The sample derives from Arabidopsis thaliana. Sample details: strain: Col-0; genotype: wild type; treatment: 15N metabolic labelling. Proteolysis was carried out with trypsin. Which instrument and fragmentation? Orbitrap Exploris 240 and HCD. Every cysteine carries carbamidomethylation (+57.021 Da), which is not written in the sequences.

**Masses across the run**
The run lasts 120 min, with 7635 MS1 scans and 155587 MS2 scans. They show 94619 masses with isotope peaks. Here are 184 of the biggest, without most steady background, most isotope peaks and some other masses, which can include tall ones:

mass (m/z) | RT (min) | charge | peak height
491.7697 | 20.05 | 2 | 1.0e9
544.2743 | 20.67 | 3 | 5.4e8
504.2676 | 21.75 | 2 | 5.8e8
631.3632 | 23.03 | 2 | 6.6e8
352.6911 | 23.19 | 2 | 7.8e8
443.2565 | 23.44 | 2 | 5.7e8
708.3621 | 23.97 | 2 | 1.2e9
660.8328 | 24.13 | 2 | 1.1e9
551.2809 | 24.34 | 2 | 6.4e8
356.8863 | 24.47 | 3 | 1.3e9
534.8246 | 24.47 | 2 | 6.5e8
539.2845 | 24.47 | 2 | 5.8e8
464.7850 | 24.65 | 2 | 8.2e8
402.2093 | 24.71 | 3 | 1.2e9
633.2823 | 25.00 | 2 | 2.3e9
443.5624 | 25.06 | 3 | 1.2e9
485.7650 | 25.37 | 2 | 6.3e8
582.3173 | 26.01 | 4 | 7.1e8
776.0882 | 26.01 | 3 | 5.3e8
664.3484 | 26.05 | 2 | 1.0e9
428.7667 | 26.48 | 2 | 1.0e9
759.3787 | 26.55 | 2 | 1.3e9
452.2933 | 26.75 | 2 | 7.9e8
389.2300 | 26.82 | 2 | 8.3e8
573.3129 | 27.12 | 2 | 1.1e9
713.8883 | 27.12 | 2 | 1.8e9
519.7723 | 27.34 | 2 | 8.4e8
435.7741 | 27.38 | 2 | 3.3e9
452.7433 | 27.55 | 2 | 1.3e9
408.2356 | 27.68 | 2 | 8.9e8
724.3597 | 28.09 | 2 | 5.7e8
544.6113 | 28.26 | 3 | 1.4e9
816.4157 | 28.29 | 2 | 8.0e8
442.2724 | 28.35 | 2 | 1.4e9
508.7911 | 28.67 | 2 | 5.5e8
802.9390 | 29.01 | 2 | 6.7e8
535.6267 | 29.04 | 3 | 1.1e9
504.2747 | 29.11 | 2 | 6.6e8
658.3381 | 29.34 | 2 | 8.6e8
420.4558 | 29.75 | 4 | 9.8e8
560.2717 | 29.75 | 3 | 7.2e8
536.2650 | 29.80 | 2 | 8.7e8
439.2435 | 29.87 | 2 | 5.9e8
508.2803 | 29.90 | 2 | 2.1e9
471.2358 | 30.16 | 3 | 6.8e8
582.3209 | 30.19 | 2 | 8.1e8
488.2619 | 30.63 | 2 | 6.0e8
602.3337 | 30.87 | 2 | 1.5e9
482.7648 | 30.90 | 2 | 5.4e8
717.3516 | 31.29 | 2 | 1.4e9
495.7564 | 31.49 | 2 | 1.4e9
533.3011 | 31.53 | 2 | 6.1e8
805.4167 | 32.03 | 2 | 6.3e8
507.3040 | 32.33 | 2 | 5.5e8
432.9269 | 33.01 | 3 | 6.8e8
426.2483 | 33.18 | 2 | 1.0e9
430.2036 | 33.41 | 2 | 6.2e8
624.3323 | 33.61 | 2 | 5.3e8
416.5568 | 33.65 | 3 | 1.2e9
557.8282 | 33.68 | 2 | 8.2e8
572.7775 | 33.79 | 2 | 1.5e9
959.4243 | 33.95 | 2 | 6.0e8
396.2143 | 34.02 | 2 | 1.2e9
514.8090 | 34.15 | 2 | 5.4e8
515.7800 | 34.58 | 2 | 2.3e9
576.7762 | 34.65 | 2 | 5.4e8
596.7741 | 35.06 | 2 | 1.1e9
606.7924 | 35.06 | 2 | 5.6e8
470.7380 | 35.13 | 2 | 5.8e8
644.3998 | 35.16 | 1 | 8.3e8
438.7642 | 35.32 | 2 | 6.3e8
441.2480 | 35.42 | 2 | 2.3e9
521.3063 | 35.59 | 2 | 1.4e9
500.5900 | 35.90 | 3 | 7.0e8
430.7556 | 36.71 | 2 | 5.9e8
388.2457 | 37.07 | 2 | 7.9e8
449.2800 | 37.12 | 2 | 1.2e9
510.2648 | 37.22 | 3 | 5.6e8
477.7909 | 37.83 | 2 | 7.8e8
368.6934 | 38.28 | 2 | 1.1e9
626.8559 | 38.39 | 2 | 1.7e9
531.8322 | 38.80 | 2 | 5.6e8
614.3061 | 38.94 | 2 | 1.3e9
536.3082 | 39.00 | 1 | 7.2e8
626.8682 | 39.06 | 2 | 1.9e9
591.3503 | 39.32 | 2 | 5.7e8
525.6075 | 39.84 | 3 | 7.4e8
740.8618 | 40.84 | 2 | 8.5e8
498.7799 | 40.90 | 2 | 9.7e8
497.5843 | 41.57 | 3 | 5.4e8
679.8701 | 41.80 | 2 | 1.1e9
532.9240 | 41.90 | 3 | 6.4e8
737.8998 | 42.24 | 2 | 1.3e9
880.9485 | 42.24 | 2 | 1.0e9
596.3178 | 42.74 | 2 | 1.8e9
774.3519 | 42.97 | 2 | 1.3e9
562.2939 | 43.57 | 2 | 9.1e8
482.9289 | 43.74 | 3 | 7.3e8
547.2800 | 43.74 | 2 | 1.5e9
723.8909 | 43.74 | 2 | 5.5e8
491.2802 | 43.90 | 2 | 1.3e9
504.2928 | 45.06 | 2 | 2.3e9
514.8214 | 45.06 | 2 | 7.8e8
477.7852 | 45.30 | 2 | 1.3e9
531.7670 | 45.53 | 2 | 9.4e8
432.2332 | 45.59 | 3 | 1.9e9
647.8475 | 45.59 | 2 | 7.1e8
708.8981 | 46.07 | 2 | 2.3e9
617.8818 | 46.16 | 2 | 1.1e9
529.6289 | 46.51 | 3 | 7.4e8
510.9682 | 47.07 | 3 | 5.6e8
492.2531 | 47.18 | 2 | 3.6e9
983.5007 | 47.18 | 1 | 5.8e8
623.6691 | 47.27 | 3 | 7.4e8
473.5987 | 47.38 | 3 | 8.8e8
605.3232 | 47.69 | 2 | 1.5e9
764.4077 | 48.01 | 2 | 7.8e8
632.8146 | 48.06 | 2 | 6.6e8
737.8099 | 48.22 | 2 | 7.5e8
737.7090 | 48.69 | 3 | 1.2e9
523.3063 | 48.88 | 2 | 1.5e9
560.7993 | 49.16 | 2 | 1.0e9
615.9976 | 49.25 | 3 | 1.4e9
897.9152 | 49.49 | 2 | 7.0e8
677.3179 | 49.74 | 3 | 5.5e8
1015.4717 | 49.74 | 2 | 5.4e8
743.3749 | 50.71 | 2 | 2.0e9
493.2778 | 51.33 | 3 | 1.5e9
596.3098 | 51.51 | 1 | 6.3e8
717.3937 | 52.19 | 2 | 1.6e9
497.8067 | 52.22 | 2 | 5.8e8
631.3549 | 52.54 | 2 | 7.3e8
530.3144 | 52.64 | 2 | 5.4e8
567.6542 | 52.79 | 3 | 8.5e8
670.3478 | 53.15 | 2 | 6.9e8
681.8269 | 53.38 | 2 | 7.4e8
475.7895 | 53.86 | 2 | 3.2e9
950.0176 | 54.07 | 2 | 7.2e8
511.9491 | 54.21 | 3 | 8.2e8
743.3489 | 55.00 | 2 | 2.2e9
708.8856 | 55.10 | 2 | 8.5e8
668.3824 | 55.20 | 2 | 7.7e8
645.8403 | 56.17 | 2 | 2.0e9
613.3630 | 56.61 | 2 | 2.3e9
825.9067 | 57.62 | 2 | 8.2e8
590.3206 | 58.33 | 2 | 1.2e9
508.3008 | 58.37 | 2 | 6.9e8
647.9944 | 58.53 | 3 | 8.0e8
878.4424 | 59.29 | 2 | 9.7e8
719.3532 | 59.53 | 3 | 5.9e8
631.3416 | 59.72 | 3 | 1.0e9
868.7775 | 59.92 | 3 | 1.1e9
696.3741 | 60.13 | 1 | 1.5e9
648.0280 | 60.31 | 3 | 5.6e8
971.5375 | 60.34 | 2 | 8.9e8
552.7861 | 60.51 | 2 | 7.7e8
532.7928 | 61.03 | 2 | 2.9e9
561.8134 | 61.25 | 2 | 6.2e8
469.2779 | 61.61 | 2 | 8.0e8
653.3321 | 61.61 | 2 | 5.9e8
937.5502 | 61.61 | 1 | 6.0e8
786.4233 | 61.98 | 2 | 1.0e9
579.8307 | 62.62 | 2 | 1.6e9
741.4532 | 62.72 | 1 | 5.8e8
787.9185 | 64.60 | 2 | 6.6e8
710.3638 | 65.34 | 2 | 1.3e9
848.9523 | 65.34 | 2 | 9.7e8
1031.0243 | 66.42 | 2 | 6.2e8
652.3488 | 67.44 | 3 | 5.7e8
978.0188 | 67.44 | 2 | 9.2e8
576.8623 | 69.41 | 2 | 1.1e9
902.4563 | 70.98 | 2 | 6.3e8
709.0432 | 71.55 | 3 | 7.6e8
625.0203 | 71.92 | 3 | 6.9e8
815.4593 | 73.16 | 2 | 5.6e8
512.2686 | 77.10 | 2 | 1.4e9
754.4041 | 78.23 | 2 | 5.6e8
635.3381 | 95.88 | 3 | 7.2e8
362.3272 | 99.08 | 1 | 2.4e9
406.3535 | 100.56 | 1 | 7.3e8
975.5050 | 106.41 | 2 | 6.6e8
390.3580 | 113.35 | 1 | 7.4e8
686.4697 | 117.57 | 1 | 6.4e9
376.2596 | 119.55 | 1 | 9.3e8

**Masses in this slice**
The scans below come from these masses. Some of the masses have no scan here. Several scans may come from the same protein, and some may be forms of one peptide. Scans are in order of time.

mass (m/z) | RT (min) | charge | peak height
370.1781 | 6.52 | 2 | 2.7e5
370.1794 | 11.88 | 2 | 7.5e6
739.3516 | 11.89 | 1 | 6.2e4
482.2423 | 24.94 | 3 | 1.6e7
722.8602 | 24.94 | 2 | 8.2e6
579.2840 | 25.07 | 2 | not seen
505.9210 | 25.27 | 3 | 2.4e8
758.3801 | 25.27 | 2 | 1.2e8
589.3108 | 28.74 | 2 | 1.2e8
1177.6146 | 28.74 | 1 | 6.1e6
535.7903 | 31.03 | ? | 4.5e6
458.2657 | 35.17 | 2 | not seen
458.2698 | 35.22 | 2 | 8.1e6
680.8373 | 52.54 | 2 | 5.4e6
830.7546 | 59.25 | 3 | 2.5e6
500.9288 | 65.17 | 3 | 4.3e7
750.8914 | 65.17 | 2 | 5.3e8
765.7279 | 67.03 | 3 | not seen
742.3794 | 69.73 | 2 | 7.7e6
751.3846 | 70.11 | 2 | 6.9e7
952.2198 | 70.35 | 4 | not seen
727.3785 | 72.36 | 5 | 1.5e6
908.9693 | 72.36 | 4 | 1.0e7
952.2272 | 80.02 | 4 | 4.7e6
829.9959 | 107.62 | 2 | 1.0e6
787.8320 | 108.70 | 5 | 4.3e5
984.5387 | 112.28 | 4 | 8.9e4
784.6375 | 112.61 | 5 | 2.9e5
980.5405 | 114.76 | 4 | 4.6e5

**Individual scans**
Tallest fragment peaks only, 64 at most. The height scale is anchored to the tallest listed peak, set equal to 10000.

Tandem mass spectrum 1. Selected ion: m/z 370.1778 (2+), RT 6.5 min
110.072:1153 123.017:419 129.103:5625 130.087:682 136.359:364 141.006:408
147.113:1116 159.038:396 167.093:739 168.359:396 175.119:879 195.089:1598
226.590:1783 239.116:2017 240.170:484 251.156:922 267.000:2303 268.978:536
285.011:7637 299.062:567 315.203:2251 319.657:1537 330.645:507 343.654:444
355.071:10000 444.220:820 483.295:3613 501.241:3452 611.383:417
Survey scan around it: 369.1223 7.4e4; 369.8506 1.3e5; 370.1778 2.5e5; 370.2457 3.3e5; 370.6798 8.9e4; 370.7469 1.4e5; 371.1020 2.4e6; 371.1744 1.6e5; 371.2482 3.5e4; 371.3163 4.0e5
Identified fragments: immonium H = 110.072, y1+ = 175.119, b2+ = 239.116, y6++ = 319.657, y4+ = 444.220, y5+ = 501.241
Shortlist:
1. THGPGDR, probability 99%
From: Cytochrome b6-f complex iron-sulfur subunit, chloroplastic (petC, Q9ZR03)

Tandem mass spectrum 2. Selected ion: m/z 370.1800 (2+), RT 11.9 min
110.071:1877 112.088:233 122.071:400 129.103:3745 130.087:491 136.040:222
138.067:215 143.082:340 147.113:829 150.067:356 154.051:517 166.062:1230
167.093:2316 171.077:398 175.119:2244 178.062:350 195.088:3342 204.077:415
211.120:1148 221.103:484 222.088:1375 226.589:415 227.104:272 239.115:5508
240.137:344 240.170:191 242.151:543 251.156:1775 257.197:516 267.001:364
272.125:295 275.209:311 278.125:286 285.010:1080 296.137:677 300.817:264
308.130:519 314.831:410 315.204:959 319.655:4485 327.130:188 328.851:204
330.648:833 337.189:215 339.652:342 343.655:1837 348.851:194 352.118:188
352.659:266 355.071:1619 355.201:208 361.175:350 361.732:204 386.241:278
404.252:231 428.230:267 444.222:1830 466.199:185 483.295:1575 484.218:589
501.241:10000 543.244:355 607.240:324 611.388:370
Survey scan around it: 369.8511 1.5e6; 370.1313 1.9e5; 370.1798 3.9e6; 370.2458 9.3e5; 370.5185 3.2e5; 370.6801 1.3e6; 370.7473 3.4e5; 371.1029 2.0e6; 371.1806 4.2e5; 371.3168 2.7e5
The same precursor as scan 1, but 5 min later. The peaks in common include scan 1's b2+, y1+, y4+, y5+ and y6++.
Identified fragments: immonium H = 110.071, immonium R-NH3 = 112.088, int. HG-CO = 167.093, y1+ = 175.119, int. HG = 195.088, a2+ = 211.120, b2-H2O+ = 221.103, b2+ = 239.115, b3-H2O+ = 278.125, b3+ = 296.137, y6++ = 319.655, int. GPGD = 327.130, parent-H2O++ = 361.175, y4+ = 444.222, y5-NH3+ = 484.218, y5+ = 501.241
Shortlist:
1. THGPGDR, probability 98%
From: Cytochrome b6-f complex iron-sulfur subunit, chloroplastic (petC, Q9ZR03)

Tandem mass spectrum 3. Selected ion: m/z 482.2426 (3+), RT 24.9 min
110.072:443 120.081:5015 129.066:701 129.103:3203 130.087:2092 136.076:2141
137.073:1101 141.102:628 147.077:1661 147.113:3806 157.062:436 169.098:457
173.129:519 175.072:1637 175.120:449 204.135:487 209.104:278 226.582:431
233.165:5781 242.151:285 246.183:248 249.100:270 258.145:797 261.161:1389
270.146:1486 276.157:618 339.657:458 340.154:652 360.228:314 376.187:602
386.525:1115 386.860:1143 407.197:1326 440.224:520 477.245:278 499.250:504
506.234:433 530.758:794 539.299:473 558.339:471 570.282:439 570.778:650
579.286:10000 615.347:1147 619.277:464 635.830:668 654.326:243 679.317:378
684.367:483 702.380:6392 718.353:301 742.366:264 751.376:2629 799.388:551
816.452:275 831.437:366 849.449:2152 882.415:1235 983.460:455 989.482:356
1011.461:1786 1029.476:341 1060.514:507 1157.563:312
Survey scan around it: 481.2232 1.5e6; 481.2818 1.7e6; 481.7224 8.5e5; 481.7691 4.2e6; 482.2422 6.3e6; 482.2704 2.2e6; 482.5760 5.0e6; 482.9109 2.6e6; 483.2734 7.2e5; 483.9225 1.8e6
Identified fragments: y1-H2O+ = 129.103, y1-NH3+ = 130.087, a2+ = 147.077, y1+ = 147.113, b2-H2O+ = 157.062, b2+ = 175.072, y2-H2O+ = 258.145, b3-H2O+ = 270.146, y2+ = 276.157, y10+++ = 386.525, y10+++ isotope = 386.860, y3+ = 407.197, int. PADR = 440.224, y9++ = 530.758, int. PADRV = 539.299, y10-H2O++ = 570.282, y10-NH3++ = 570.778, y10++ = 579.286, y5+ = 619.277, y11++ = 635.830, y6+ = 718.353, y8+ = 989.482, y9+ = 1060.514, y10+ = 1157.563
Shortlist:
1. SSIPADRVPDMEK, probability 99%
From: Cytochrome b6-f complex iron-sulfur subunit, chloroplastic (petC, Q9ZR03)

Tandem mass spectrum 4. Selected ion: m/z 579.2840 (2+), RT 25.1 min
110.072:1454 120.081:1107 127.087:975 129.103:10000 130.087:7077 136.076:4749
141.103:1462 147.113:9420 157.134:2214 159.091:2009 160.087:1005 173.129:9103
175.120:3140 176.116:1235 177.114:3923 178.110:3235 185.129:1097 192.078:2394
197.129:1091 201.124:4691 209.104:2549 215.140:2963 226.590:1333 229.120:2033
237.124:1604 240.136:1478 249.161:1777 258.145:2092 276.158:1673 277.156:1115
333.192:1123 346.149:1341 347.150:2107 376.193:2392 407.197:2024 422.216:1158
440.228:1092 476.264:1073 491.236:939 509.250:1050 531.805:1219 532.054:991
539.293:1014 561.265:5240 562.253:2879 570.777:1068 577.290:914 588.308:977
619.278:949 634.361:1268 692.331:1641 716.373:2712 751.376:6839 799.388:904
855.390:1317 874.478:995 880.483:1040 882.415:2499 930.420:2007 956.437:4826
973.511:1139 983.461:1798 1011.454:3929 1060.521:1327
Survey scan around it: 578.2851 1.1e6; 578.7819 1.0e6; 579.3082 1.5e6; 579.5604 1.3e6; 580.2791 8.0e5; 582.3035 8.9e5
Against scan 3, the neutral mass is about 287.15 Da lighter. The peaks in common include that scan's y1+, y2+, y3+, y5+ and y9+.
Identified fragments: y1-H2O+ = 129.103, y1-NH3+ = 130.087, a2+ = 141.103, y1+ = 147.113, y2-H2O+ = 258.145, y2+ = 276.158, b7++ = 376.193, y3+ = 407.197, b4-H2O+ = 422.216, b4+ = 440.228, b5+ = 539.293, parent-NH3++ = 570.777, y5+ = 619.278, b7+ = 751.376, b8+ = 882.415, a9+ = 983.461, b9+ = 1011.454, y9+ = 1060.521
Shortlist:
1. PADRVPDMEK, probability 99%
From: Cytochrome b6-f complex iron-sulfur subunit, chloroplastic (petC, Q9ZR03)

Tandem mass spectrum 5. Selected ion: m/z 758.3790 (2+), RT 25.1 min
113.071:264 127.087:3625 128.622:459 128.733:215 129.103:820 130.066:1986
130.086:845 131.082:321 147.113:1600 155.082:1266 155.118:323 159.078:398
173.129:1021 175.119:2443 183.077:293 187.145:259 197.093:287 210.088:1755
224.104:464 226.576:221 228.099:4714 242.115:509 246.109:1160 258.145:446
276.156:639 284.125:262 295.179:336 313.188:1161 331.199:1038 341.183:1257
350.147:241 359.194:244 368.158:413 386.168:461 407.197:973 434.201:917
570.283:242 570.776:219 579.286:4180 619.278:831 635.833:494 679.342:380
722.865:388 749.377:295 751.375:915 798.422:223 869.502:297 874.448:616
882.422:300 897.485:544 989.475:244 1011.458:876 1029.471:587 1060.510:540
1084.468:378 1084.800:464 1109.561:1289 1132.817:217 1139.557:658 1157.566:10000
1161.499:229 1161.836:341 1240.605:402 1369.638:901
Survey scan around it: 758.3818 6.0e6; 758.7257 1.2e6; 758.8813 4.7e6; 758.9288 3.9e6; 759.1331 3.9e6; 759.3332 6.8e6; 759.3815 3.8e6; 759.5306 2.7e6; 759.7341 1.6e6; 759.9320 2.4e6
Compared with scan 3, the neutral mass is about 71.04 Da heavier. Recurring here: that scan's y2+, y3+, y5+, y8+, y9+, y10+, y10++ and y11++. Shifted by that mass: scan 3's b2+ to 246.109 (b3+ here).
Identified fragments: y1-H2O+ = 129.103, y1-NH3+ = 130.086, a2+ = 131.082, y1+ = 147.113, b2+ = 159.078, b3-H2O+ = 228.099, b3+ = 246.109, y2-H2O+ = 258.145, y2+ = 276.156, int. PAD = 284.125, a4+ = 331.199, b4-H2O+ = 341.183, b4+ = 359.194, y3+ = 407.197, y10-H2O++ = 570.283, y10-NH3++ = 570.776, y10++ = 579.286, y5+ = 619.278, y11++ = 635.833, y12++ = 679.342, y13++ = 722.865, parent-H2O++ = 749.377, y7+ = 874.448, b9+ = 897.485, y8+ = 989.475, y9+ = 1060.510, b11+ = 1109.561, y10-H2O+ = 1139.557, y10+ = 1157.566, b12+ = 1240.605, b13+ = 1369.638
Shortlist:
1. ASSIPADRVPDMEK, probability 99%
From: Cytochrome b6-f complex iron-sulfur subunit, chloroplastic (petC, Q9ZR03)

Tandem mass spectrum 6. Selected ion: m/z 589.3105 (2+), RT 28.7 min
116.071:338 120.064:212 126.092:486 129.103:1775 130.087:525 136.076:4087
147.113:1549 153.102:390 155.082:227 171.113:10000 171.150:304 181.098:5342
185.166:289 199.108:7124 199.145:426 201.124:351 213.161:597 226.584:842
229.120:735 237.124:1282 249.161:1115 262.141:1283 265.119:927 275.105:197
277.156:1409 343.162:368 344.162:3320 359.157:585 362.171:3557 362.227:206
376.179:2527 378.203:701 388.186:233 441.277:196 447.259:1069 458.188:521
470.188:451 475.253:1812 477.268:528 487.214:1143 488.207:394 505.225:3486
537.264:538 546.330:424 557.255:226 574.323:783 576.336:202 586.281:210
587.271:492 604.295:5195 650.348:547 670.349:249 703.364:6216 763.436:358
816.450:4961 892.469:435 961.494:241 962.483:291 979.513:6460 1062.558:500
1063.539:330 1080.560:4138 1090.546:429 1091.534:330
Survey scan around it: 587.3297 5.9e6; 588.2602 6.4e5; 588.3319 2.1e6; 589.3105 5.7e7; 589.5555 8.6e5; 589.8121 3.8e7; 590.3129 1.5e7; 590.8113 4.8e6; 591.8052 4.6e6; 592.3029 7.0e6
Identified fragments: y1-H2O+ = 129.103, y1-NH3+ = 130.087, immonium Y = 136.076, y1+ = 147.113, a2+ = 171.113, int. VV-CO = 171.150, b2-H2O+ = 181.098, int. LV-CO = 185.166, b2+ = 199.108, int. VV = 199.145, int. VE-CO = 201.124, int. LV = 213.161, int. VE = 229.120, int. TY-CO = 237.124, int. YL-CO = 249.161, y2+ = 262.141, int. TY = 265.119, int. YL = 277.156, int. VEN = 343.162, b3-H2O+ = 344.162, y3-NH3+ = 359.157, b3+ = 362.171, int. TYL = 378.203, a4+ = 447.259, int. VEND = 458.188, b4+ = 475.253, y4-H2O+ = 487.214, y4+ = 505.225, a5+ = 546.330, b5+ = 574.323, y5-H2O+ = 586.281, y5-NH3+ = 587.271, y5+ = 604.295, y6+ = 703.364, y7+ = 816.450, y8-H2O+ = 961.494, y8-NH3+ = 962.483, y8+ = 979.513, y9-H2O+ = 1062.558, y9-NH3+ = 1063.539, y9+ = 1080.560
Shortlist:
1. PTYLVVENDK, probability 99%
From: Cytochrome b6-f complex iron-sulfur subunit, chloroplastic (petC, Q9ZR03)

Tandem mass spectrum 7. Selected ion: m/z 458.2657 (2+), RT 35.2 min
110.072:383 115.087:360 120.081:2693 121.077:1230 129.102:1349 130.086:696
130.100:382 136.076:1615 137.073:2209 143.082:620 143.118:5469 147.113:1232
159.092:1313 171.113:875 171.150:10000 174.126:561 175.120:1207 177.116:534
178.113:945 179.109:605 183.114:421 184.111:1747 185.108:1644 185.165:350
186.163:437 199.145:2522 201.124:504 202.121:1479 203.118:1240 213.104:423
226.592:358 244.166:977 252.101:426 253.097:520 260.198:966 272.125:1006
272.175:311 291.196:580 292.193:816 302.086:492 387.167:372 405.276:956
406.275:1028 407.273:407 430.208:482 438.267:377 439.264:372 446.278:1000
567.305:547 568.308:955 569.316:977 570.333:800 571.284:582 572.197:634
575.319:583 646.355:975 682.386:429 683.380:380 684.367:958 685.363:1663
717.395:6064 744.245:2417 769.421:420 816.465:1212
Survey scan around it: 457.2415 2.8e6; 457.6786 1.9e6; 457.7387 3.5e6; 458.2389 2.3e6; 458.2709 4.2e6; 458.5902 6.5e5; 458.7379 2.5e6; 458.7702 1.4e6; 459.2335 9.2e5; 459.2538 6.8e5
Identified fragments: y1-H2O+ = 129.102, y1-NH3+ = 130.086, y1+ = 147.113, immonium W = 159.092, a2+ = 171.150, b2+ = 199.145, y2+ = 260.198, int. AAE = 272.125, int. AEW = 387.167, y3+ = 446.278, y4+ = 575.319, y5+ = 646.355, y6+ = 717.395, b7+ = 769.421, y7+ = 816.465
Shortlist:
1. VVAAEWLK, probability 90%
From: Cytochrome b6-f complex iron-sulfur subunit, chloroplastic (petC, Q9ZR03)

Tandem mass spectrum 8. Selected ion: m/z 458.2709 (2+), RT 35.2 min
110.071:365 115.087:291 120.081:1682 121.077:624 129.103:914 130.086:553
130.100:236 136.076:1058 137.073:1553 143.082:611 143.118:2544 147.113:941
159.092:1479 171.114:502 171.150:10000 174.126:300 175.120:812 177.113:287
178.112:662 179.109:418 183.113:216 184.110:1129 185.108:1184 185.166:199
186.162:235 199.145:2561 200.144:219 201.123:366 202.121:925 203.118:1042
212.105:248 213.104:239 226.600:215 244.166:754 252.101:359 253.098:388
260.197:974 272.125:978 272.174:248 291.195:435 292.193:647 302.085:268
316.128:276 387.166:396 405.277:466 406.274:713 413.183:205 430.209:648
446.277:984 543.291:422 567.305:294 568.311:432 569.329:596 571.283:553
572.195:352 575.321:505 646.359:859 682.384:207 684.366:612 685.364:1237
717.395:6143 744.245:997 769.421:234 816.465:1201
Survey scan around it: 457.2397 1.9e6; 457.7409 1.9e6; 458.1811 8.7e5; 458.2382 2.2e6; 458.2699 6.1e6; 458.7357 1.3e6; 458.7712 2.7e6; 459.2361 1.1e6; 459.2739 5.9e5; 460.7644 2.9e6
The same precursor as scan 7 and at about the same time. The peaks in common include that scan's b7+, y1+, y2+, y3+, y4+, y5+, y6+ and y7+.
Identified fragments: int. AA-CO = 115.087, y1-H2O+ = 129.103, y1-NH3+ = 130.086, int. AA = 143.082, int. VA-CO = 143.118, y1+ = 147.113, immonium W = 159.092, int. VA = 171.114, a2+ = 171.150, b2+ = 199.145, y2+ = 260.197, int. AAE = 272.125, int. EW = 316.128, int. AEW = 387.166, y3+ = 446.277, y4+ = 575.321, y5+ = 646.359, y6+ = 717.395, b7+ = 769.421, y7+ = 816.465
Shortlist:
1. VVAAEWLK, probability 99%
From: Cytochrome b6-f complex iron-sulfur subunit, chloroplastic (petC, Q9ZR03)

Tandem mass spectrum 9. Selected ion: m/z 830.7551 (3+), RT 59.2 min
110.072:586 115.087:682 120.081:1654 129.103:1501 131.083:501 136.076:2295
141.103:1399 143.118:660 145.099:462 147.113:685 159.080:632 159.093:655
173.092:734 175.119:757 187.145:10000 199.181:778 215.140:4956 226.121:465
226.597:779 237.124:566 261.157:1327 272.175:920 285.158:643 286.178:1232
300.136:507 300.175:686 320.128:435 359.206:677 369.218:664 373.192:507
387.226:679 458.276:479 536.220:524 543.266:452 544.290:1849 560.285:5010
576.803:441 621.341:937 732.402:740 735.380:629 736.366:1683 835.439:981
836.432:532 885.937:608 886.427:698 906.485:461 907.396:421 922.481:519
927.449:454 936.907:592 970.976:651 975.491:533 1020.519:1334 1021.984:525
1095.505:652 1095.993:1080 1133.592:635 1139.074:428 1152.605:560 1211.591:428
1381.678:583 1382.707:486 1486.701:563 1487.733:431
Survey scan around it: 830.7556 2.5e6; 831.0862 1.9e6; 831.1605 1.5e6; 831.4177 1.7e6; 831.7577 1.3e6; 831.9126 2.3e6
Identified fragments: immonium H = 110.072, y1-H2O+ = 129.103, y2++ = 131.083, immonium Y = 136.076, int. AT-CO = 145.099, y1+ = 147.113, immonium W = 159.093, int. AT = 173.092, a2+ = 187.145, b2+ = 215.140, y2+ = 261.157, int. GIN = 285.158, b3+ = 286.178, int. PW[Oxidation] = 300.136, b4-H2O+ = 369.218, b4+ = 387.226, y4-NH3+ = 543.266, y4+ = 560.285, y15++ = 885.937, y17++ = 970.976, y12+ = 1486.701
Shortlist:
1. TLATYGINAVCTHLGCVVPW[Oxidation]NK, probability 35%
2. another sequence or form, probability 65%
From: Cytochrome b6-f complex iron-sulfur subunit, chloroplastic (petC, Q9ZR03), if the peptide is right

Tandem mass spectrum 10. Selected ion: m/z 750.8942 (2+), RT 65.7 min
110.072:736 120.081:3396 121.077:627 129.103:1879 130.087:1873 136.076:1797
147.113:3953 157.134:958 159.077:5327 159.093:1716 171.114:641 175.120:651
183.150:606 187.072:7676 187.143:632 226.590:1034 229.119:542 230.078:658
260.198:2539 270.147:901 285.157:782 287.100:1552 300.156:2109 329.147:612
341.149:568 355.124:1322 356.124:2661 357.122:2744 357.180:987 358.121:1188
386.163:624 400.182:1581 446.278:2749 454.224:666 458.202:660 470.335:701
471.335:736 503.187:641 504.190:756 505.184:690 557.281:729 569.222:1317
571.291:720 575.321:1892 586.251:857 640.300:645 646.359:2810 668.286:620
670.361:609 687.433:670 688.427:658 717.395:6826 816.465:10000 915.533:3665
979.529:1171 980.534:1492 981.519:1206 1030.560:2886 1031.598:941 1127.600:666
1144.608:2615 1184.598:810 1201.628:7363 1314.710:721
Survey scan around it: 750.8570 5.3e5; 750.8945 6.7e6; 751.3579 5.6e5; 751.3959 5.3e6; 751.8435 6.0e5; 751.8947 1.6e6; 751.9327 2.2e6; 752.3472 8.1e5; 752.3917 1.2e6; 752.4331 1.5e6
Compared with scan 8, the neutral mass is about 585.25 Da heavier. Recurring here: that scan's y1+, y2+, y3+, y4+, y5+, y6+ and y7+.
Identified fragments: y1-H2O+ = 129.103, y1-NH3+ = 130.087, y1+ = 147.113, a2+ = 159.077, immonium W = 159.093, int. LG = 171.114, b2+ = 187.072, int. ND = 230.078, y2+ = 260.198, int. LGN = 285.157, int. GND = 287.100, b3+ = 300.156, int. NDV = 329.147, b4+ = 357.180, int. LGND = 400.182, y3+ = 446.278, int. AAEW = 458.202, b6-NH3+ = 569.222, y4+ = 575.321, b6+ = 586.251, y5+ = 646.359, b7-NH3+ = 668.286, y6+ = 717.395, y7+ = 816.465, y8+ = 915.533, y9+ = 1030.560, y10+ = 1144.608, y11-NH3+ = 1184.598, y11+ = 1201.628, y12+ = 1314.710
Shortlist:
1. DALGNDVVAAEWLK, probability 99%
From: Cytochrome b6-f complex iron-sulfur subunit, chloroplastic (petC, Q9ZR03)

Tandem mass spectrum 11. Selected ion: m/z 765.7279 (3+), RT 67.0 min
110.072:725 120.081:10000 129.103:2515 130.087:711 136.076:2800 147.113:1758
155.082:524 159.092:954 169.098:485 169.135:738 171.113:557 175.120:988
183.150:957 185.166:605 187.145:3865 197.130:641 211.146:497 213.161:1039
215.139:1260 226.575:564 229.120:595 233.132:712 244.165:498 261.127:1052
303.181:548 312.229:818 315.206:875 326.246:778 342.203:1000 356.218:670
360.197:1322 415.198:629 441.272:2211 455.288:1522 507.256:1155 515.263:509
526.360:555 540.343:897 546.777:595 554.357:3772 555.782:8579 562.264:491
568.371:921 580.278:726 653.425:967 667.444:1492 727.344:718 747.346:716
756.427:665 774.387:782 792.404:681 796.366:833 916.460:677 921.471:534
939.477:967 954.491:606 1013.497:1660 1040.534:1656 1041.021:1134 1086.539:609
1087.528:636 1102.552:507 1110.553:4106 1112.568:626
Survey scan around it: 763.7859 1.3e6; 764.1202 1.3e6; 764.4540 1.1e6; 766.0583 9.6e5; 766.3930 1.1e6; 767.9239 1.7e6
Identified fragments: immonium F = 120.081, y1-H2O+ = 129.103, y1-NH3+ = 130.087, immonium Y = 136.076, y1+ = 147.113, int. PG = 155.082, int. PA = 169.098, int. LV-CO = 185.166, b2-CH4SO+ = 197.130, int. LV = 213.161, a2+ = 233.132, b2+ = 261.127, y3+ = 315.206, b3+ = 360.197, y13++ = 507.256, y14-H2O++ = 546.777, y14++ = 555.782, int. PYATF = 580.278, int. PYATFF = 727.344, b7-H2O+ = 774.387, b7+ = 792.404, y12+ = 916.460, b8-H2O+ = 921.471, b8+ = 939.477, y13+ = 1013.497, b9+ = 1086.539, y14+ = 1110.553
Shortlist:
1. M[Oxidation]LVPYATFFVPPGTGGGGGGTPAK, probability 90%
From: Cytochrome b6-f complex iron-sulfur subunit, chloroplastic (petC, Q9ZR03)

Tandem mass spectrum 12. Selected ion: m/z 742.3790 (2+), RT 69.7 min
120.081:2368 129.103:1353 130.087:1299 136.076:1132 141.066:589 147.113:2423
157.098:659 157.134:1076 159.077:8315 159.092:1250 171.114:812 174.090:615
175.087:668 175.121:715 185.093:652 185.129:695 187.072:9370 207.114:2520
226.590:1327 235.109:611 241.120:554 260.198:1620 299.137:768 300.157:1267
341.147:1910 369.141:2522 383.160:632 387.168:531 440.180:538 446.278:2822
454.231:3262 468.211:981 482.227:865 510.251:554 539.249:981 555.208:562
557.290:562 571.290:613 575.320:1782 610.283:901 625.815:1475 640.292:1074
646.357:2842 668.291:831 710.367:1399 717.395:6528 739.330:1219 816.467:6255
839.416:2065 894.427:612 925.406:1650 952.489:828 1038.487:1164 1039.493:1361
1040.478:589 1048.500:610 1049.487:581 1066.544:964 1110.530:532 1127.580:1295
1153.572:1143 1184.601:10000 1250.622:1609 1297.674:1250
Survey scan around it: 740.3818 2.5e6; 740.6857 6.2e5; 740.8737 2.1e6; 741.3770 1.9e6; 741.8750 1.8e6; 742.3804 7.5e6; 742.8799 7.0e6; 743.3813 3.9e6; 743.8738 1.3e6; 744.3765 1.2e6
Against scan 10, this peptide measures about 17.03 Da lighter. The peaks in common include that scan's b3+, y1+, y2+, y3+, y4+, y5+, y6+ and y7+. Moved by the same mass: that scan's y10+ to 1127.580, y11+ to 1184.601, y12+ to 1297.674.
Identified fragments: y1-H2O+ = 129.103, y1-NH3+ = 130.087, y1+ = 147.113, int. AL-CO = 157.134, a2+ = 159.077, immonium W = 159.092, int. LG = 171.114, int. AL = 185.129, b2+ = 187.072, y2+ = 260.198, b3+ = 300.157, int. GN[Ammonia-loss]DV = 369.141, int. LGN[Ammonia-loss]D = 383.160, int. AEW = 387.168, y3+ = 446.278, y4+ = 575.320, y5+ = 646.357, b7+ = 668.291, y6+ = 717.395, y7+ = 816.467, b11+ = 1038.487, b11+ isotope = 1039.493, y10+ = 1127.580, y11+ = 1184.601, y12+ = 1297.674
Shortlist:
1. DALGN[Ammonia-loss]DVVAAEWLK, probability 70%
2. another sequence or form, probability 30%
From: Cytochrome b6-f complex iron-sulfur subunit, chloroplastic (petC, Q9ZR03), if the peptide is right

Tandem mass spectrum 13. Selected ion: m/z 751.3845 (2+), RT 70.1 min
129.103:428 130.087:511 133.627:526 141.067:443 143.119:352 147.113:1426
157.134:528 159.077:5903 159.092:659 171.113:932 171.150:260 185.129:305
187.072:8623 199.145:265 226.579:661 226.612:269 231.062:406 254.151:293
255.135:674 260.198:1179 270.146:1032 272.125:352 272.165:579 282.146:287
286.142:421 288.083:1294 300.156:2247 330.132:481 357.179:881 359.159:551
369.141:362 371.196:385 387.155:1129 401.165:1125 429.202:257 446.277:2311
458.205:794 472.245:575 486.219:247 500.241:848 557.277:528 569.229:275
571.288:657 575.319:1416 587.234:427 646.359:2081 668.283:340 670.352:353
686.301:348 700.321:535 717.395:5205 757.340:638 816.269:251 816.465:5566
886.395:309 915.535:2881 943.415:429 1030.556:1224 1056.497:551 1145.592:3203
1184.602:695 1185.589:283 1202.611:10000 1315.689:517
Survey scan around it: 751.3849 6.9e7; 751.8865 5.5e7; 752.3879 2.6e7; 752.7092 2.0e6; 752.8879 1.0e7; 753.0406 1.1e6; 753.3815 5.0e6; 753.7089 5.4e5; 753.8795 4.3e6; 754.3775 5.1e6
Against scan 10, this peptide measures about 0.98 Da heavier. The peaks in common include that scan's y2+, y3+, y4+, y5+, y6+, y7+, y8+ and y9+. Shifted by that mass: scan 10's b6+ to 587.234, y10+ to 1145.592, y11+ to 1202.611, y12+ to 1315.689.
Identified fragments: y1-H2O+ = 129.103, y1-NH3+ = 130.087, int. LG-CO = 143.119, y1+ = 147.113, int. AL-CO = 157.134, a2+ = 159.077, immonium W = 159.092, int. LG = 171.113, int. VV-CO = 171.150, int. AL = 185.129, b2+ = 187.072, int. VV = 199.145, int. N[Deamidated]D = 231.062, y2+ = 260.198, int. AAE = 272.125, a3+ = 272.165, b3-H2O+ = 282.146, int. LGN[Deamidated] = 286.142, int. GN[Deamidated]D = 288.083, b3+ = 300.156, int. N[Deamidated]DV = 330.132, b4+ = 357.179, int. VAAE = 371.196, int. GN[Deamidated]DV = 387.155, int. LGN[Deamidated]D = 401.165, int. N[Deamidated]DVV = 429.202, y3+ = 446.277, int. AAEW = 458.205, y4+ = 575.319, b6+ = 587.234, y5+ = 646.359, b7+ = 686.301, y6+ = 717.395, y7+ = 816.465, y8+ = 915.535, y9+ = 1030.556, b11+ = 1056.497, y10+ = 1145.592, y11-H2O+ = 1184.602, y11-NH3+ = 1185.589, y11+ = 1202.611, y12+ = 1315.689
Shortlist:
1. DALGN[Deamidated]DVVAAEWLK, probability 99%
From: Cytochrome b6-f complex iron-sulfur subunit, chloroplastic (petC, Q9ZR03)

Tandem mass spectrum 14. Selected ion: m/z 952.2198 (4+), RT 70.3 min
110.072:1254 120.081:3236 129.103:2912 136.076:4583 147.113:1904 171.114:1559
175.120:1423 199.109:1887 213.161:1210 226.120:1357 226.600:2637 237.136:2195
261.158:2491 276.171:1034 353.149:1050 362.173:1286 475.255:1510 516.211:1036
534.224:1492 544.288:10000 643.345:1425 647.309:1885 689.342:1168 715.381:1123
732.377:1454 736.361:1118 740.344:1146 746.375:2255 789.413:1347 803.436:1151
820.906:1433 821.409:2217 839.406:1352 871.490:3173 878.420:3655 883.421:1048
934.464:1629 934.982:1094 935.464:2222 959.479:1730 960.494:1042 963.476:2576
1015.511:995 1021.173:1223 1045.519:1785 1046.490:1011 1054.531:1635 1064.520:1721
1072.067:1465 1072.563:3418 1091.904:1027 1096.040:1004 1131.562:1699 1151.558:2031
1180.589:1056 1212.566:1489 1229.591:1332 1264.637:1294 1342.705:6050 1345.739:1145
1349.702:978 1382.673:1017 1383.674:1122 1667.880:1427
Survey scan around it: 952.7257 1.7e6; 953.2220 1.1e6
Identified fragments: immonium H = 110.072, y1-H2O+ = 129.103, immonium Y = 136.076, y1+ = 147.113, y2+ = 261.158, b4-H2O+ = 353.149, int. PTY = 362.173, int. PTYL = 475.255, b5-H2O+ = 516.211, b5+ = 534.224, y4+ = 544.288, b6+ = 647.309, b7+ = 746.375, y14++ = 820.906, y14++ isotope = 821.409, y15++ = 878.420, y8+ = 959.479, y17++ = 963.476, y9+ = 1072.563, y22-NH3++ = 1229.591
Shortlist:
1. GDPTYLVVENDKTLATYGIN[Deamidated]AVCTHLGCVVPWNK, probability 85%
2. another sequence or form, probability 15%
From: Cytochrome b6-f complex iron-sulfur subunit, chloroplastic (petC, Q9ZR03)

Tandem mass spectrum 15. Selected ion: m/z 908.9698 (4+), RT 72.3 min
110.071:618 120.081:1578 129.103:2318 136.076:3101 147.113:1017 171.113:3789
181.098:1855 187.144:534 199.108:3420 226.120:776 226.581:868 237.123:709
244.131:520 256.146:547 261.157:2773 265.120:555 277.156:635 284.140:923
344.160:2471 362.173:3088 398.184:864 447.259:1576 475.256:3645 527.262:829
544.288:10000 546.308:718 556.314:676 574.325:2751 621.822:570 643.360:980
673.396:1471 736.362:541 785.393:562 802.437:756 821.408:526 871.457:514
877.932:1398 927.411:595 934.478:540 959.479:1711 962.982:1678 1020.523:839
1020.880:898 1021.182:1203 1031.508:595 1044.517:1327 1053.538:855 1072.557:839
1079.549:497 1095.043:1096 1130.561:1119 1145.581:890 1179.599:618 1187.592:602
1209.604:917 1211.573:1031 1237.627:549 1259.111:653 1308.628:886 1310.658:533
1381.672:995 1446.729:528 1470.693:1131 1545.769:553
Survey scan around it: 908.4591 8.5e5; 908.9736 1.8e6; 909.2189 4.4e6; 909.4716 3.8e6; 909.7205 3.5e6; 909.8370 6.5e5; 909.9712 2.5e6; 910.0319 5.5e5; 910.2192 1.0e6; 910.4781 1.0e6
Relative to scan 6, this peptide measures about 2455.24 Da heavier. Shared peaks include that scan's b2+, b3+, b4+, b5+ and y1+.
Identified fragments: immonium H = 110.071, y1-H2O+ = 129.103, immonium Y = 136.076, y1+ = 147.113, a2+ = 171.113, b2-H2O+ = 181.098, b2+ = 199.108, int. TY-CO = 237.123, y2-NH3+ = 244.131, int. PW-CO = 256.146, y2+ = 261.157, int. TY = 265.120, int. YL = 277.156, int. PW = 284.140, b3-H2O+ = 344.160, b3+ = 362.173, int. PWN = 398.184, a4+ = 447.259, b4+ = 475.256, y4-NH3+ = 527.262, y4+ = 544.288, b5-H2O+ = 556.314, b5+ = 574.325, b11-H2O++ = 621.822, y5+ = 643.360, b6+ = 673.396, y13++ = 785.393, b7+ = 802.437, y15++ = 877.932, y16++ = 934.478, y8+ = 959.479, y17++ = 962.982, y27+++ = 1020.523, b9+ = 1031.508, y18++ = 1044.517, y28+++ = 1053.538, y9+ = 1072.557, y19++ = 1095.043, y20++ = 1130.561, y30+++ = 1145.581, y22++ = 1237.627, y11+ = 1310.658, y12+ = 1470.693
Shortlist:
1. PTYLVVENDKTLATYGINAVCTHLGCVVPWNK, probability 99%
From: Cytochrome b6-f complex iron-sulfur subunit, chloroplastic (petC, Q9ZR03)

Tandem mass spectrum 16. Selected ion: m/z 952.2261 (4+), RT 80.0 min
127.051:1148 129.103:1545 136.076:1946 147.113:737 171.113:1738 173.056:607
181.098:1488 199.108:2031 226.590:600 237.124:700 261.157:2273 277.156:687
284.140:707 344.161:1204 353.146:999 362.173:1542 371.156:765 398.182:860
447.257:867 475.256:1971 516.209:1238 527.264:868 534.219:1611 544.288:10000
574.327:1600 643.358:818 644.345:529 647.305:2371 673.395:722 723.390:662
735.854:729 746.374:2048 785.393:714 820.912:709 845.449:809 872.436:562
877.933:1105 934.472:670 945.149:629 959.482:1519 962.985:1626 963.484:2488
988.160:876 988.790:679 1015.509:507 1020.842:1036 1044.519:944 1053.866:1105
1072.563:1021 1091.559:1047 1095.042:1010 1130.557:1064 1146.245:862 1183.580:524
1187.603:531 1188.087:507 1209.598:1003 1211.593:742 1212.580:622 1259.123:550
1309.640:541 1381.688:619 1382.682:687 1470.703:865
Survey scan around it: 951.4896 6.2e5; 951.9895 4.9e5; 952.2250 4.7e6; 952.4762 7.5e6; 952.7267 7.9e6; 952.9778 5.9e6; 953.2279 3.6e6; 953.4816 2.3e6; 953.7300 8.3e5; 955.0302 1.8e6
Identified fragments: y1-H2O+ = 129.103, immonium Y = 136.076, y1+ = 147.113, int. GI = 171.113, b2+ = 173.056, int. PT-H2O = 181.098, int. PT = 199.108, y2+ = 261.157, int. YL = 277.156, int. PW = 284.140, int. PTY-H2O = 344.161, b4-H2O+ = 353.146, int. PTY = 362.173, b4+ = 371.156, int. PWN = 398.182, int. PTYL = 475.256, b5-H2O+ = 516.209, y4-NH3+ = 527.264, b5+ = 534.219, y4+ = 544.288, int. PTYLV = 574.327, y5+ = 643.358, b6+ = 647.305, int. PTYLVV = 673.395, y12++ = 735.854, b7+ = 746.374, y13++ = 785.393, y14++ = 820.912, b8+ = 845.449, y15++ = 877.933, y16++ = 934.472, y8+ = 959.482, y17++ = 962.985, y17++ isotope = 963.484, y18++ = 1044.519, y9+ = 1072.563, y19++ = 1095.042, y20++ = 1130.557, y12+ = 1470.703
Shortlist:
1. GDPTYLVVENDKTLATYGINAVCTHLGCVVPWNK as its M+1 isotope, probability 60%
2. GDPTYLVVEN[Deamidated]DKTLATYGINAVCTHLGCVVPWNK, probability 25%
3. another sequence or form, probability 15%
The extra dalton could be deamidation or an isotope peak.
From: Cytochrome b6-f complex iron-sulfur subunit, chloroplastic (petC, Q9ZR03)

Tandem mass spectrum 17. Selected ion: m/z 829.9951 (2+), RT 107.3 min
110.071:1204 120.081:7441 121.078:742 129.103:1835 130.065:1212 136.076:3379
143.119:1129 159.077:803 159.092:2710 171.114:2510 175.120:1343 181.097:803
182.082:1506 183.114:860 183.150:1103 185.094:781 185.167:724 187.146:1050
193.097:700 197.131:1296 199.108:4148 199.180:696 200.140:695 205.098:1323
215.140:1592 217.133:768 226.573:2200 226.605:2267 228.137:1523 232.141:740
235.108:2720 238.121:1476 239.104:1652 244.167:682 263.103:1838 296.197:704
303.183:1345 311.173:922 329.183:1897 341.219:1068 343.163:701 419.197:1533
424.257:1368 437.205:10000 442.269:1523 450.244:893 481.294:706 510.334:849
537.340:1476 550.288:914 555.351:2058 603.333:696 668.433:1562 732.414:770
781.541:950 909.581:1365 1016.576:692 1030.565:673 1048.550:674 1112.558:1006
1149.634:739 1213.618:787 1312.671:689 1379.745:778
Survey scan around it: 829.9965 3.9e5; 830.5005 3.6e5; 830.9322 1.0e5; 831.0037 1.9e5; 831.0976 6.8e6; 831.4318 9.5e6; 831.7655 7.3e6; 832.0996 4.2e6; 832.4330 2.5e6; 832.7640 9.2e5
Identified fragments: immonium Y = 136.076, y1+ = 182.082, a2+ = 187.146, b2-H2O+ = 197.131, b2+ = 215.140, y2+ = 239.104, b3-H2O+ = 311.173, b3+ = 329.183, int. LNL = 341.219, y4-H2O+ = 419.197, b4-H2O+ = 424.257, y4+ = 437.205, b4+ = 442.269, b5-H2O+ = 537.340, y5+ = 550.288, b5+ = 555.351, b6+ = 668.433, b9+ = 909.581
Shortlist:
1. TLNLLLLGALSLPTGY, probability 99%
From: Cytochrome b6-f complex iron-sulfur subunit, chloroplastic (petC, Q9ZR03)

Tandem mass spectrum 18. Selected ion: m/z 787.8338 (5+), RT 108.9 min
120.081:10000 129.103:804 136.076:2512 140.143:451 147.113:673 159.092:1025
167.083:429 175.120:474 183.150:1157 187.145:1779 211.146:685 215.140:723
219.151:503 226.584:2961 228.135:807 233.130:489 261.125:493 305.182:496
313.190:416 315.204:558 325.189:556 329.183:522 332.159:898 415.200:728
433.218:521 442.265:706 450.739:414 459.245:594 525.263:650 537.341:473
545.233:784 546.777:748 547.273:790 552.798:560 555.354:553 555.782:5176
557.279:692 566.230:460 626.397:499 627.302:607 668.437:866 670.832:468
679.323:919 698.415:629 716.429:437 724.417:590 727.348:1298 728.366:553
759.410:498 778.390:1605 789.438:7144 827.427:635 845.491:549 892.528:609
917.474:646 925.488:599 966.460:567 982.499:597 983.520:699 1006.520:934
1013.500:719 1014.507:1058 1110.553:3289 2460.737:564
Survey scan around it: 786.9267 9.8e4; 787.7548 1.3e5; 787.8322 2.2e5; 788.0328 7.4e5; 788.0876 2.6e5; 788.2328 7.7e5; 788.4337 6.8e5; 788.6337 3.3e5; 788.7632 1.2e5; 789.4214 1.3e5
Compared with scan 11, the neutral mass is about 1639.97 Da heavier. Shared peaks include that scan's y1+, y3+, y13+, y14+ and y14++.
Identified fragments: immonium F = 120.081, y1-H2O+ = 129.103, immonium Y = 136.076, y1+ = 147.113, int. LP-CO = 183.150, a2+ = 187.145, int. LP = 211.146, b2+ = 215.140, y5-H2O++ = 228.135, int. PY-CO = 233.130, int. PY = 261.125, y3+ = 315.204, b3+ = 329.183, int. PYA = 332.159, b4+ = 442.265, b5-H2O+ = 537.341, y14-H2O++ = 546.777, y14-NH3++ = 547.273, b5+ = 555.354, y14++ = 555.782, int. PTGYM[Oxidation] = 566.230, b6+ = 668.437, int. PYATFF = 727.348, y13+ = 1013.500, y14+ = 1110.553
Shortlist:
1. TLNLLLLGALSLPTGYM[Oxidation]LVPYATFFVPPGTGGGGGGTPAK, probability 60%
2. another sequence or form, probability 40%
From: Cytochrome b6-f complex iron-sulfur subunit, chloroplastic (petC, Q9ZR03), if the peptide is right

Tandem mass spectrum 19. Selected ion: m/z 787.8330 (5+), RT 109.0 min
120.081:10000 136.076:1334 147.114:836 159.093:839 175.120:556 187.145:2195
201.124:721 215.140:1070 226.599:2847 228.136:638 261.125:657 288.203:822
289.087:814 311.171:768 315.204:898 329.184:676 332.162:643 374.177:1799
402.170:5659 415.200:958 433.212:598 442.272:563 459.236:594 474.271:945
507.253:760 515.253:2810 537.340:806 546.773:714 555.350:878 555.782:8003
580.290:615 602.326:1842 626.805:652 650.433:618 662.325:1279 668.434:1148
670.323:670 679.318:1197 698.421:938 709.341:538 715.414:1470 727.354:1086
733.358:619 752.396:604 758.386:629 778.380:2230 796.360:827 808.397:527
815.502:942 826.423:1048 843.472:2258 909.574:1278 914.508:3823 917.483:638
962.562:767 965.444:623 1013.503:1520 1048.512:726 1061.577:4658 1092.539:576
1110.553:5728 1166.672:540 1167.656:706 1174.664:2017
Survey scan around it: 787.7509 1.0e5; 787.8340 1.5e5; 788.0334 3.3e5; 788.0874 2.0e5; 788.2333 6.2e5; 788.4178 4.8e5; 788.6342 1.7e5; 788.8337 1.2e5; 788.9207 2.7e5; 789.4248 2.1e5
Against scan 11, the neutral mass is about 1639.97 Da heavier. The peaks in common include scan 11's y1+, y3+, y13+, y13++, y14+ and y14++.
Identified fragments: immonium F = 120.081, immonium Y = 136.076, y1+ = 147.114, a2+ = 187.145, y2-NH3+ = 201.124, b2+ = 215.140, y5-H2O++ = 228.136, int. M[Oxidation]L = 261.125, b3-H2O+ = 311.171, y3+ = 315.204, b3+ = 329.184, int. PYA = 332.162, int. PYAT = 433.212, b4+ = 442.272, y13++ = 507.253, b5-H2O+ = 537.340, y14-H2O++ = 546.773, b5+ = 555.350, y14++ = 555.782, b6-H2O+ = 650.433, b6+ = 668.434, y16-NH3++ = 670.323, int. PTGYM[Oxidation]L = 679.318, y17++ = 752.396, y10+ = 758.386, b9+ = 909.574, y13+ = 1013.503, y14-H2O+ = 1092.539, y14+ = 1110.553
Shortlist:
1. TLNLLLLGALSLPTGYM[Oxidation]LVPYATFFVPPGTGGGGGGTPAK, probability 90%
From: Cytochrome b6-f complex iron-sulfur subunit, chloroplastic (petC, Q9ZR03)

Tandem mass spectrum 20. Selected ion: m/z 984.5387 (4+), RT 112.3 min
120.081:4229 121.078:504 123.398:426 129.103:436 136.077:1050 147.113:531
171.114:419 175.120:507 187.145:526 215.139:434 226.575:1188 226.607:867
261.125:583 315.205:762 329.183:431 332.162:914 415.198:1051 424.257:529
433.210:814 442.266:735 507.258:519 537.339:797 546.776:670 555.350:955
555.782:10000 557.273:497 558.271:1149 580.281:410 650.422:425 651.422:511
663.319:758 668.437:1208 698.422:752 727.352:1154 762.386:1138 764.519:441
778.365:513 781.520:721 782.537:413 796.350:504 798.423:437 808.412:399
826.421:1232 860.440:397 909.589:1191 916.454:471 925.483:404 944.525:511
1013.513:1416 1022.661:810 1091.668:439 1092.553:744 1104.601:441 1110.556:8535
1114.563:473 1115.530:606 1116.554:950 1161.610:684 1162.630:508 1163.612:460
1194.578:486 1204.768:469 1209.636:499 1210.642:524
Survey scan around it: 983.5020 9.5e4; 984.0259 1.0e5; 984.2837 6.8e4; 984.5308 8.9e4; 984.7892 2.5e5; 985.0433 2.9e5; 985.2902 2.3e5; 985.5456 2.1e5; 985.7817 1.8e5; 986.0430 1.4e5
The same neutral mass as scan 19, at another charge, but 3 min later. Shared peaks include that scan's b6+, b9+, y1+, y3+, y13+, y13++, y14+ and y14++.
Identified fragments: immonium F = 120.081, y1-H2O+ = 129.103, immonium Y = 136.077, y1+ = 147.113, int. LG = 171.114, a2+ = 187.145, b2+ = 215.139, int. M[Oxidation]L = 261.125, y3+ = 315.205, b3+ = 329.183, int. PYA = 332.162, b4-H2O+ = 424.257, int. PYAT = 433.210, b4+ = 442.266, y13++ = 507.258, b5-H2O+ = 537.339, y14-H2O++ = 546.776, b5+ = 555.350, y14++ = 555.782, int. PYATF = 580.281, b6-H2O+ = 650.422, b6+ = 668.437, int. PYATFF = 727.352, b7+ = 781.520, b9+ = 909.589, y12+ = 916.454, y13+ = 1013.513, b10+ = 1022.661, b11-H2O+ = 1091.668, y14-H2O+ = 1092.553, y14+ = 1110.556, b12-H2O+ = 1204.768, y15+ = 1209.636, y15+ isotope = 1210.642
Shortlist:
1. TLNLLLLGALSLPTGYM[Oxidation]LVPYATFFVPPGTGGGGGGTPAK, probability 90%
From: Cytochrome b6-f complex iron-sulfur subunit, chloroplastic (petC, Q9ZR03)

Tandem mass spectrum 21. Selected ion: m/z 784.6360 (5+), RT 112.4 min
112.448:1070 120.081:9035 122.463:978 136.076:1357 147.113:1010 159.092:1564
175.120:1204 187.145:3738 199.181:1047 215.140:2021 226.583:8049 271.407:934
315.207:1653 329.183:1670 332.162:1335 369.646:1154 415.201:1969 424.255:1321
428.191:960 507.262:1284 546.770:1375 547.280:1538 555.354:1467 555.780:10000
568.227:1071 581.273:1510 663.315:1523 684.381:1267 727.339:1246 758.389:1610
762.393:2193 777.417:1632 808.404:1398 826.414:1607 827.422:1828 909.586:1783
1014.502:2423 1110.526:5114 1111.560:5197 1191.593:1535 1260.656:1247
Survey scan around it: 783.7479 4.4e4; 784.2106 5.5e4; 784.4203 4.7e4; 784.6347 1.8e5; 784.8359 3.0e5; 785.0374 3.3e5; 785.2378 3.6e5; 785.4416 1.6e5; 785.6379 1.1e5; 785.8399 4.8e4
Compared with scan 20, this peptide measures about 15.98 Da lighter. Shared peaks include that scan's b2+, b3+, b5+, b9+, y1+, y3+, y13++ and y14++.
Identified fragments: immonium F = 120.081, immonium Y = 136.076, y1+ = 147.113, a2+ = 187.145, b2+ = 215.140, y3+ = 315.207, b3+ = 329.183, int. PYA = 332.162, b4-H2O+ = 424.255, y13++ = 507.262, y14-H2O++ = 546.770, y14-NH3++ = 547.280, b5+ = 555.354, y14++ = 555.780, y10+ = 758.389, b9+ = 909.586, y15-H2O+ = 1191.593
Shortlist:
1. TLNLLLLGALSLPTGYMLVPYATFFVPPGTGGGGGGTPAK, probability 60%
2. another sequence or form, probability 40%
From: Cytochrome b6-f complex iron-sulfur subunit, chloroplastic (petC, Q9ZR03), if the peptide is right

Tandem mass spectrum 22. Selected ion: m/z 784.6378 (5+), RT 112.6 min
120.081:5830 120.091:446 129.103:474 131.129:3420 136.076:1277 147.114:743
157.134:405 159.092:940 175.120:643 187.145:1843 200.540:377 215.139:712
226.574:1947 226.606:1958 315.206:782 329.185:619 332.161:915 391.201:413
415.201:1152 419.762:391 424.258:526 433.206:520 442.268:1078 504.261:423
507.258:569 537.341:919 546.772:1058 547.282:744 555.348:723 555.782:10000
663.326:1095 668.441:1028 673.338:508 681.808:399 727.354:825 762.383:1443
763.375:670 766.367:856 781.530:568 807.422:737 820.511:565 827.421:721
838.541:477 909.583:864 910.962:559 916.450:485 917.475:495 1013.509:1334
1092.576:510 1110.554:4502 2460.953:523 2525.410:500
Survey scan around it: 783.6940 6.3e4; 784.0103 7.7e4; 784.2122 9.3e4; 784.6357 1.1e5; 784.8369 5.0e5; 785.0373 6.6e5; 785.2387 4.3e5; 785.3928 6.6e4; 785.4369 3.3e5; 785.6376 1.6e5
Compared with scan 20, this peptide measures about 15.97 Da lighter. Shared peaks include that scan's b9+, y1+, y3+, y12+, y13+, y13++, y14+ and y14++.
Identified fragments: immonium F = 120.081, y1-H2O+ = 129.103, immonium Y = 136.076, y1+ = 147.114, a2+ = 187.145, b2+ = 215.139, y3+ = 315.206, b3+ = 329.185, int. PYA = 332.161, b4-H2O+ = 424.258, b4+ = 442.268, y13++ = 507.258, b5-H2O+ = 537.341, y14-H2O++ = 546.772, y14-NH3++ = 547.282, b5+ = 555.348, y14++ = 555.782, int. PTGYML = 663.326, b6+ = 668.441, int. PYATFF = 727.354, b7+ = 781.530, b8+ = 838.541, b9+ = 909.583, y20-H2O++ = 910.962, y12+ = 916.450, y13+ = 1013.509, y14+ = 1110.554
Shortlist:
1. TLNLLLLGALSLPTGYMLVPYATFFVPPGTGGGGGGTPAK, probability 90%
From: Cytochrome b6-f complex iron-sulfur subunit, chloroplastic (petC, Q9ZR03)

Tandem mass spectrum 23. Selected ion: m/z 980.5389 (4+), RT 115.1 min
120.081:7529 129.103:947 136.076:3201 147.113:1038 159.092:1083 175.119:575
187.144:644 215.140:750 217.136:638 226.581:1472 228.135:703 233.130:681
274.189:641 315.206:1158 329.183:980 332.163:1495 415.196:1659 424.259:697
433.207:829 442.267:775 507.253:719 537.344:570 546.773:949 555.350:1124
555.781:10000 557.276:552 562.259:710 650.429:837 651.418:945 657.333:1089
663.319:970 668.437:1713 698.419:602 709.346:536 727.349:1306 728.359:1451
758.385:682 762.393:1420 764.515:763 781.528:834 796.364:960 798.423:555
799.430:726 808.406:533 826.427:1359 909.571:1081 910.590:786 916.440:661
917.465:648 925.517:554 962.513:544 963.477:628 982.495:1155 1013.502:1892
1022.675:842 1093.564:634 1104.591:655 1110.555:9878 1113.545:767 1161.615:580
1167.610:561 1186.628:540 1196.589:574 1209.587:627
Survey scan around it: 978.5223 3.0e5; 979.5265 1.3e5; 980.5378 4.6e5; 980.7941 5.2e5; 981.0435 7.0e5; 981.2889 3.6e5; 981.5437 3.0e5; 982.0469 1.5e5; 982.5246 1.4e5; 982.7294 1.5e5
The same neutral mass as scan 22, in a different charge state, but 3 min later. Recurring here: scan 22's b9+, y1+, y3+, y12+, y13+, y13++, y14+ and y14++.
Identified fragments: immonium F = 120.081, y1-H2O+ = 129.103, immonium Y = 136.076, y1+ = 147.113, a2+ = 187.144, b2+ = 215.140, y5-H2O++ = 228.135, y3+ = 315.206, b3+ = 329.183, int. PYA = 332.163, b4-H2O+ = 424.259, int. PYAT = 433.207, b4+ = 442.267, y13++ = 507.253, b5-H2O+ = 537.344, y14-H2O++ = 546.773, b5+ = 555.350, y14++ = 555.781, b6-H2O+ = 650.429, b6-NH3+ = 651.418, int. PTGYML = 663.319, b6+ = 668.437, int. PYATFF = 727.349, y10+ = 758.385, b7+ = 781.528, b9+ = 909.571, y12+ = 916.440, y13+ = 1013.502, b10+ = 1022.675, y14+ = 1110.555
Shortlist:
1. TLNLLLLGALSLPTGYMLVPYATFFVPPGTGGGGGGTPAK, probability 90%
From: Cytochrome b6-f complex iron-sulfur subunit, chloroplastic (petC, Q9ZR03)

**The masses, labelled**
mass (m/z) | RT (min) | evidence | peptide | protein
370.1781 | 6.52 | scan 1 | THGPGDR | petC
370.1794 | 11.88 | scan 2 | THGPGDR | petC
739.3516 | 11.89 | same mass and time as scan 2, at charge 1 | THGPGDR | petC
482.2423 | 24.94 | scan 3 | SSIPADRVPDMEK | petC
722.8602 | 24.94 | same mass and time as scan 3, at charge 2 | SSIPADRVPDMEK | petC
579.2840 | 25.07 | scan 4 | PADRVPDMEK | petC
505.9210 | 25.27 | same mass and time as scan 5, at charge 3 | ASSIPADRVPDMEK | petC
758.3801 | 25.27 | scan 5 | ASSIPADRVPDMEK | petC
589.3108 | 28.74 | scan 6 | PTYLVVENDK | petC
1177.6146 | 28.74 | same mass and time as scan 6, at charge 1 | PTYLVVENDK | petC
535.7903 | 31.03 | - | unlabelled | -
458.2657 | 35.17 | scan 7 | VVAAEWLK | petC
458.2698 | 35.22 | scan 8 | VVAAEWLK | petC
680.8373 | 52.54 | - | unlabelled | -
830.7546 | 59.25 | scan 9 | TLATYGINAVCTHLGCVVPW[Oxidation]NK (only a guess) | petC, if the peptide is right
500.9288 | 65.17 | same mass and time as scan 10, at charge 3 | DALGNDVVAAEWLK | petC
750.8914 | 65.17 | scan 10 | DALGNDVVAAEWLK | petC
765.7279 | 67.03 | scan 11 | M[Oxidation]LVPYATFFVPPGTGGGGGGTPAK | petC
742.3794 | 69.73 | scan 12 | DALGN[Ammonia-loss]DVVAAEWLK (uncertain) | petC, if the peptide is right
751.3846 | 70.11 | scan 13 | DALGN[Deamidated]DVVAAEWLK | petC
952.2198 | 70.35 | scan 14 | GDPTYLVVENDKTLATYGIN[Deamidated]AVCTHLGCVVPWNK | petC
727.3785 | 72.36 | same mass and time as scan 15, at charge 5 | PTYLVVENDKTLATYGINAVCTHLGCVVPWNK | petC
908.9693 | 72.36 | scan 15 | PTYLVVENDKTLATYGINAVCTHLGCVVPWNK | petC
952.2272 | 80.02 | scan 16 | GDPTYLVVENDKTLATYGINAVCTHLGCVVPWNK as its M+1 isotope (uncertain) | petC
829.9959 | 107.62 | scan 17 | TLNLLLLGALSLPTGY | petC
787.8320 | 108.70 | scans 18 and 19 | TLNLLLLGALSLPTGYM[Oxidation]LVPYATFFVPPGTGGGGGGTPAK | petC
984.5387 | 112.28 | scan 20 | TLNLLLLGALSLPTGYM[Oxidation]LVPYATFFVPPGTGGGGGGTPAK | petC
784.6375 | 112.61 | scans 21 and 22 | TLNLLLLGALSLPTGYMLVPYATFFVPPGTGGGGGGTPAK | petC
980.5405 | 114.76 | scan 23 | TLNLLLLGALSLPTGYMLVPYATFFVPPGTGGGGGGTPAK | petC

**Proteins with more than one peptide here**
- Scans 1, 2, 3, 4, 5, 6, 7, 8, 10, 11, 13, 14, 15, 16, 17, 19, 20, 22 and 23: 12 peptides of Cytochrome b6-f complex iron-sulfur subunit, chloroplastic (petC, Q9ZR03). These scans cover residues 51-64, 67-127 and 135-168 of its 229 residues. Scans 9, 12, 18 and 21 may belong here too.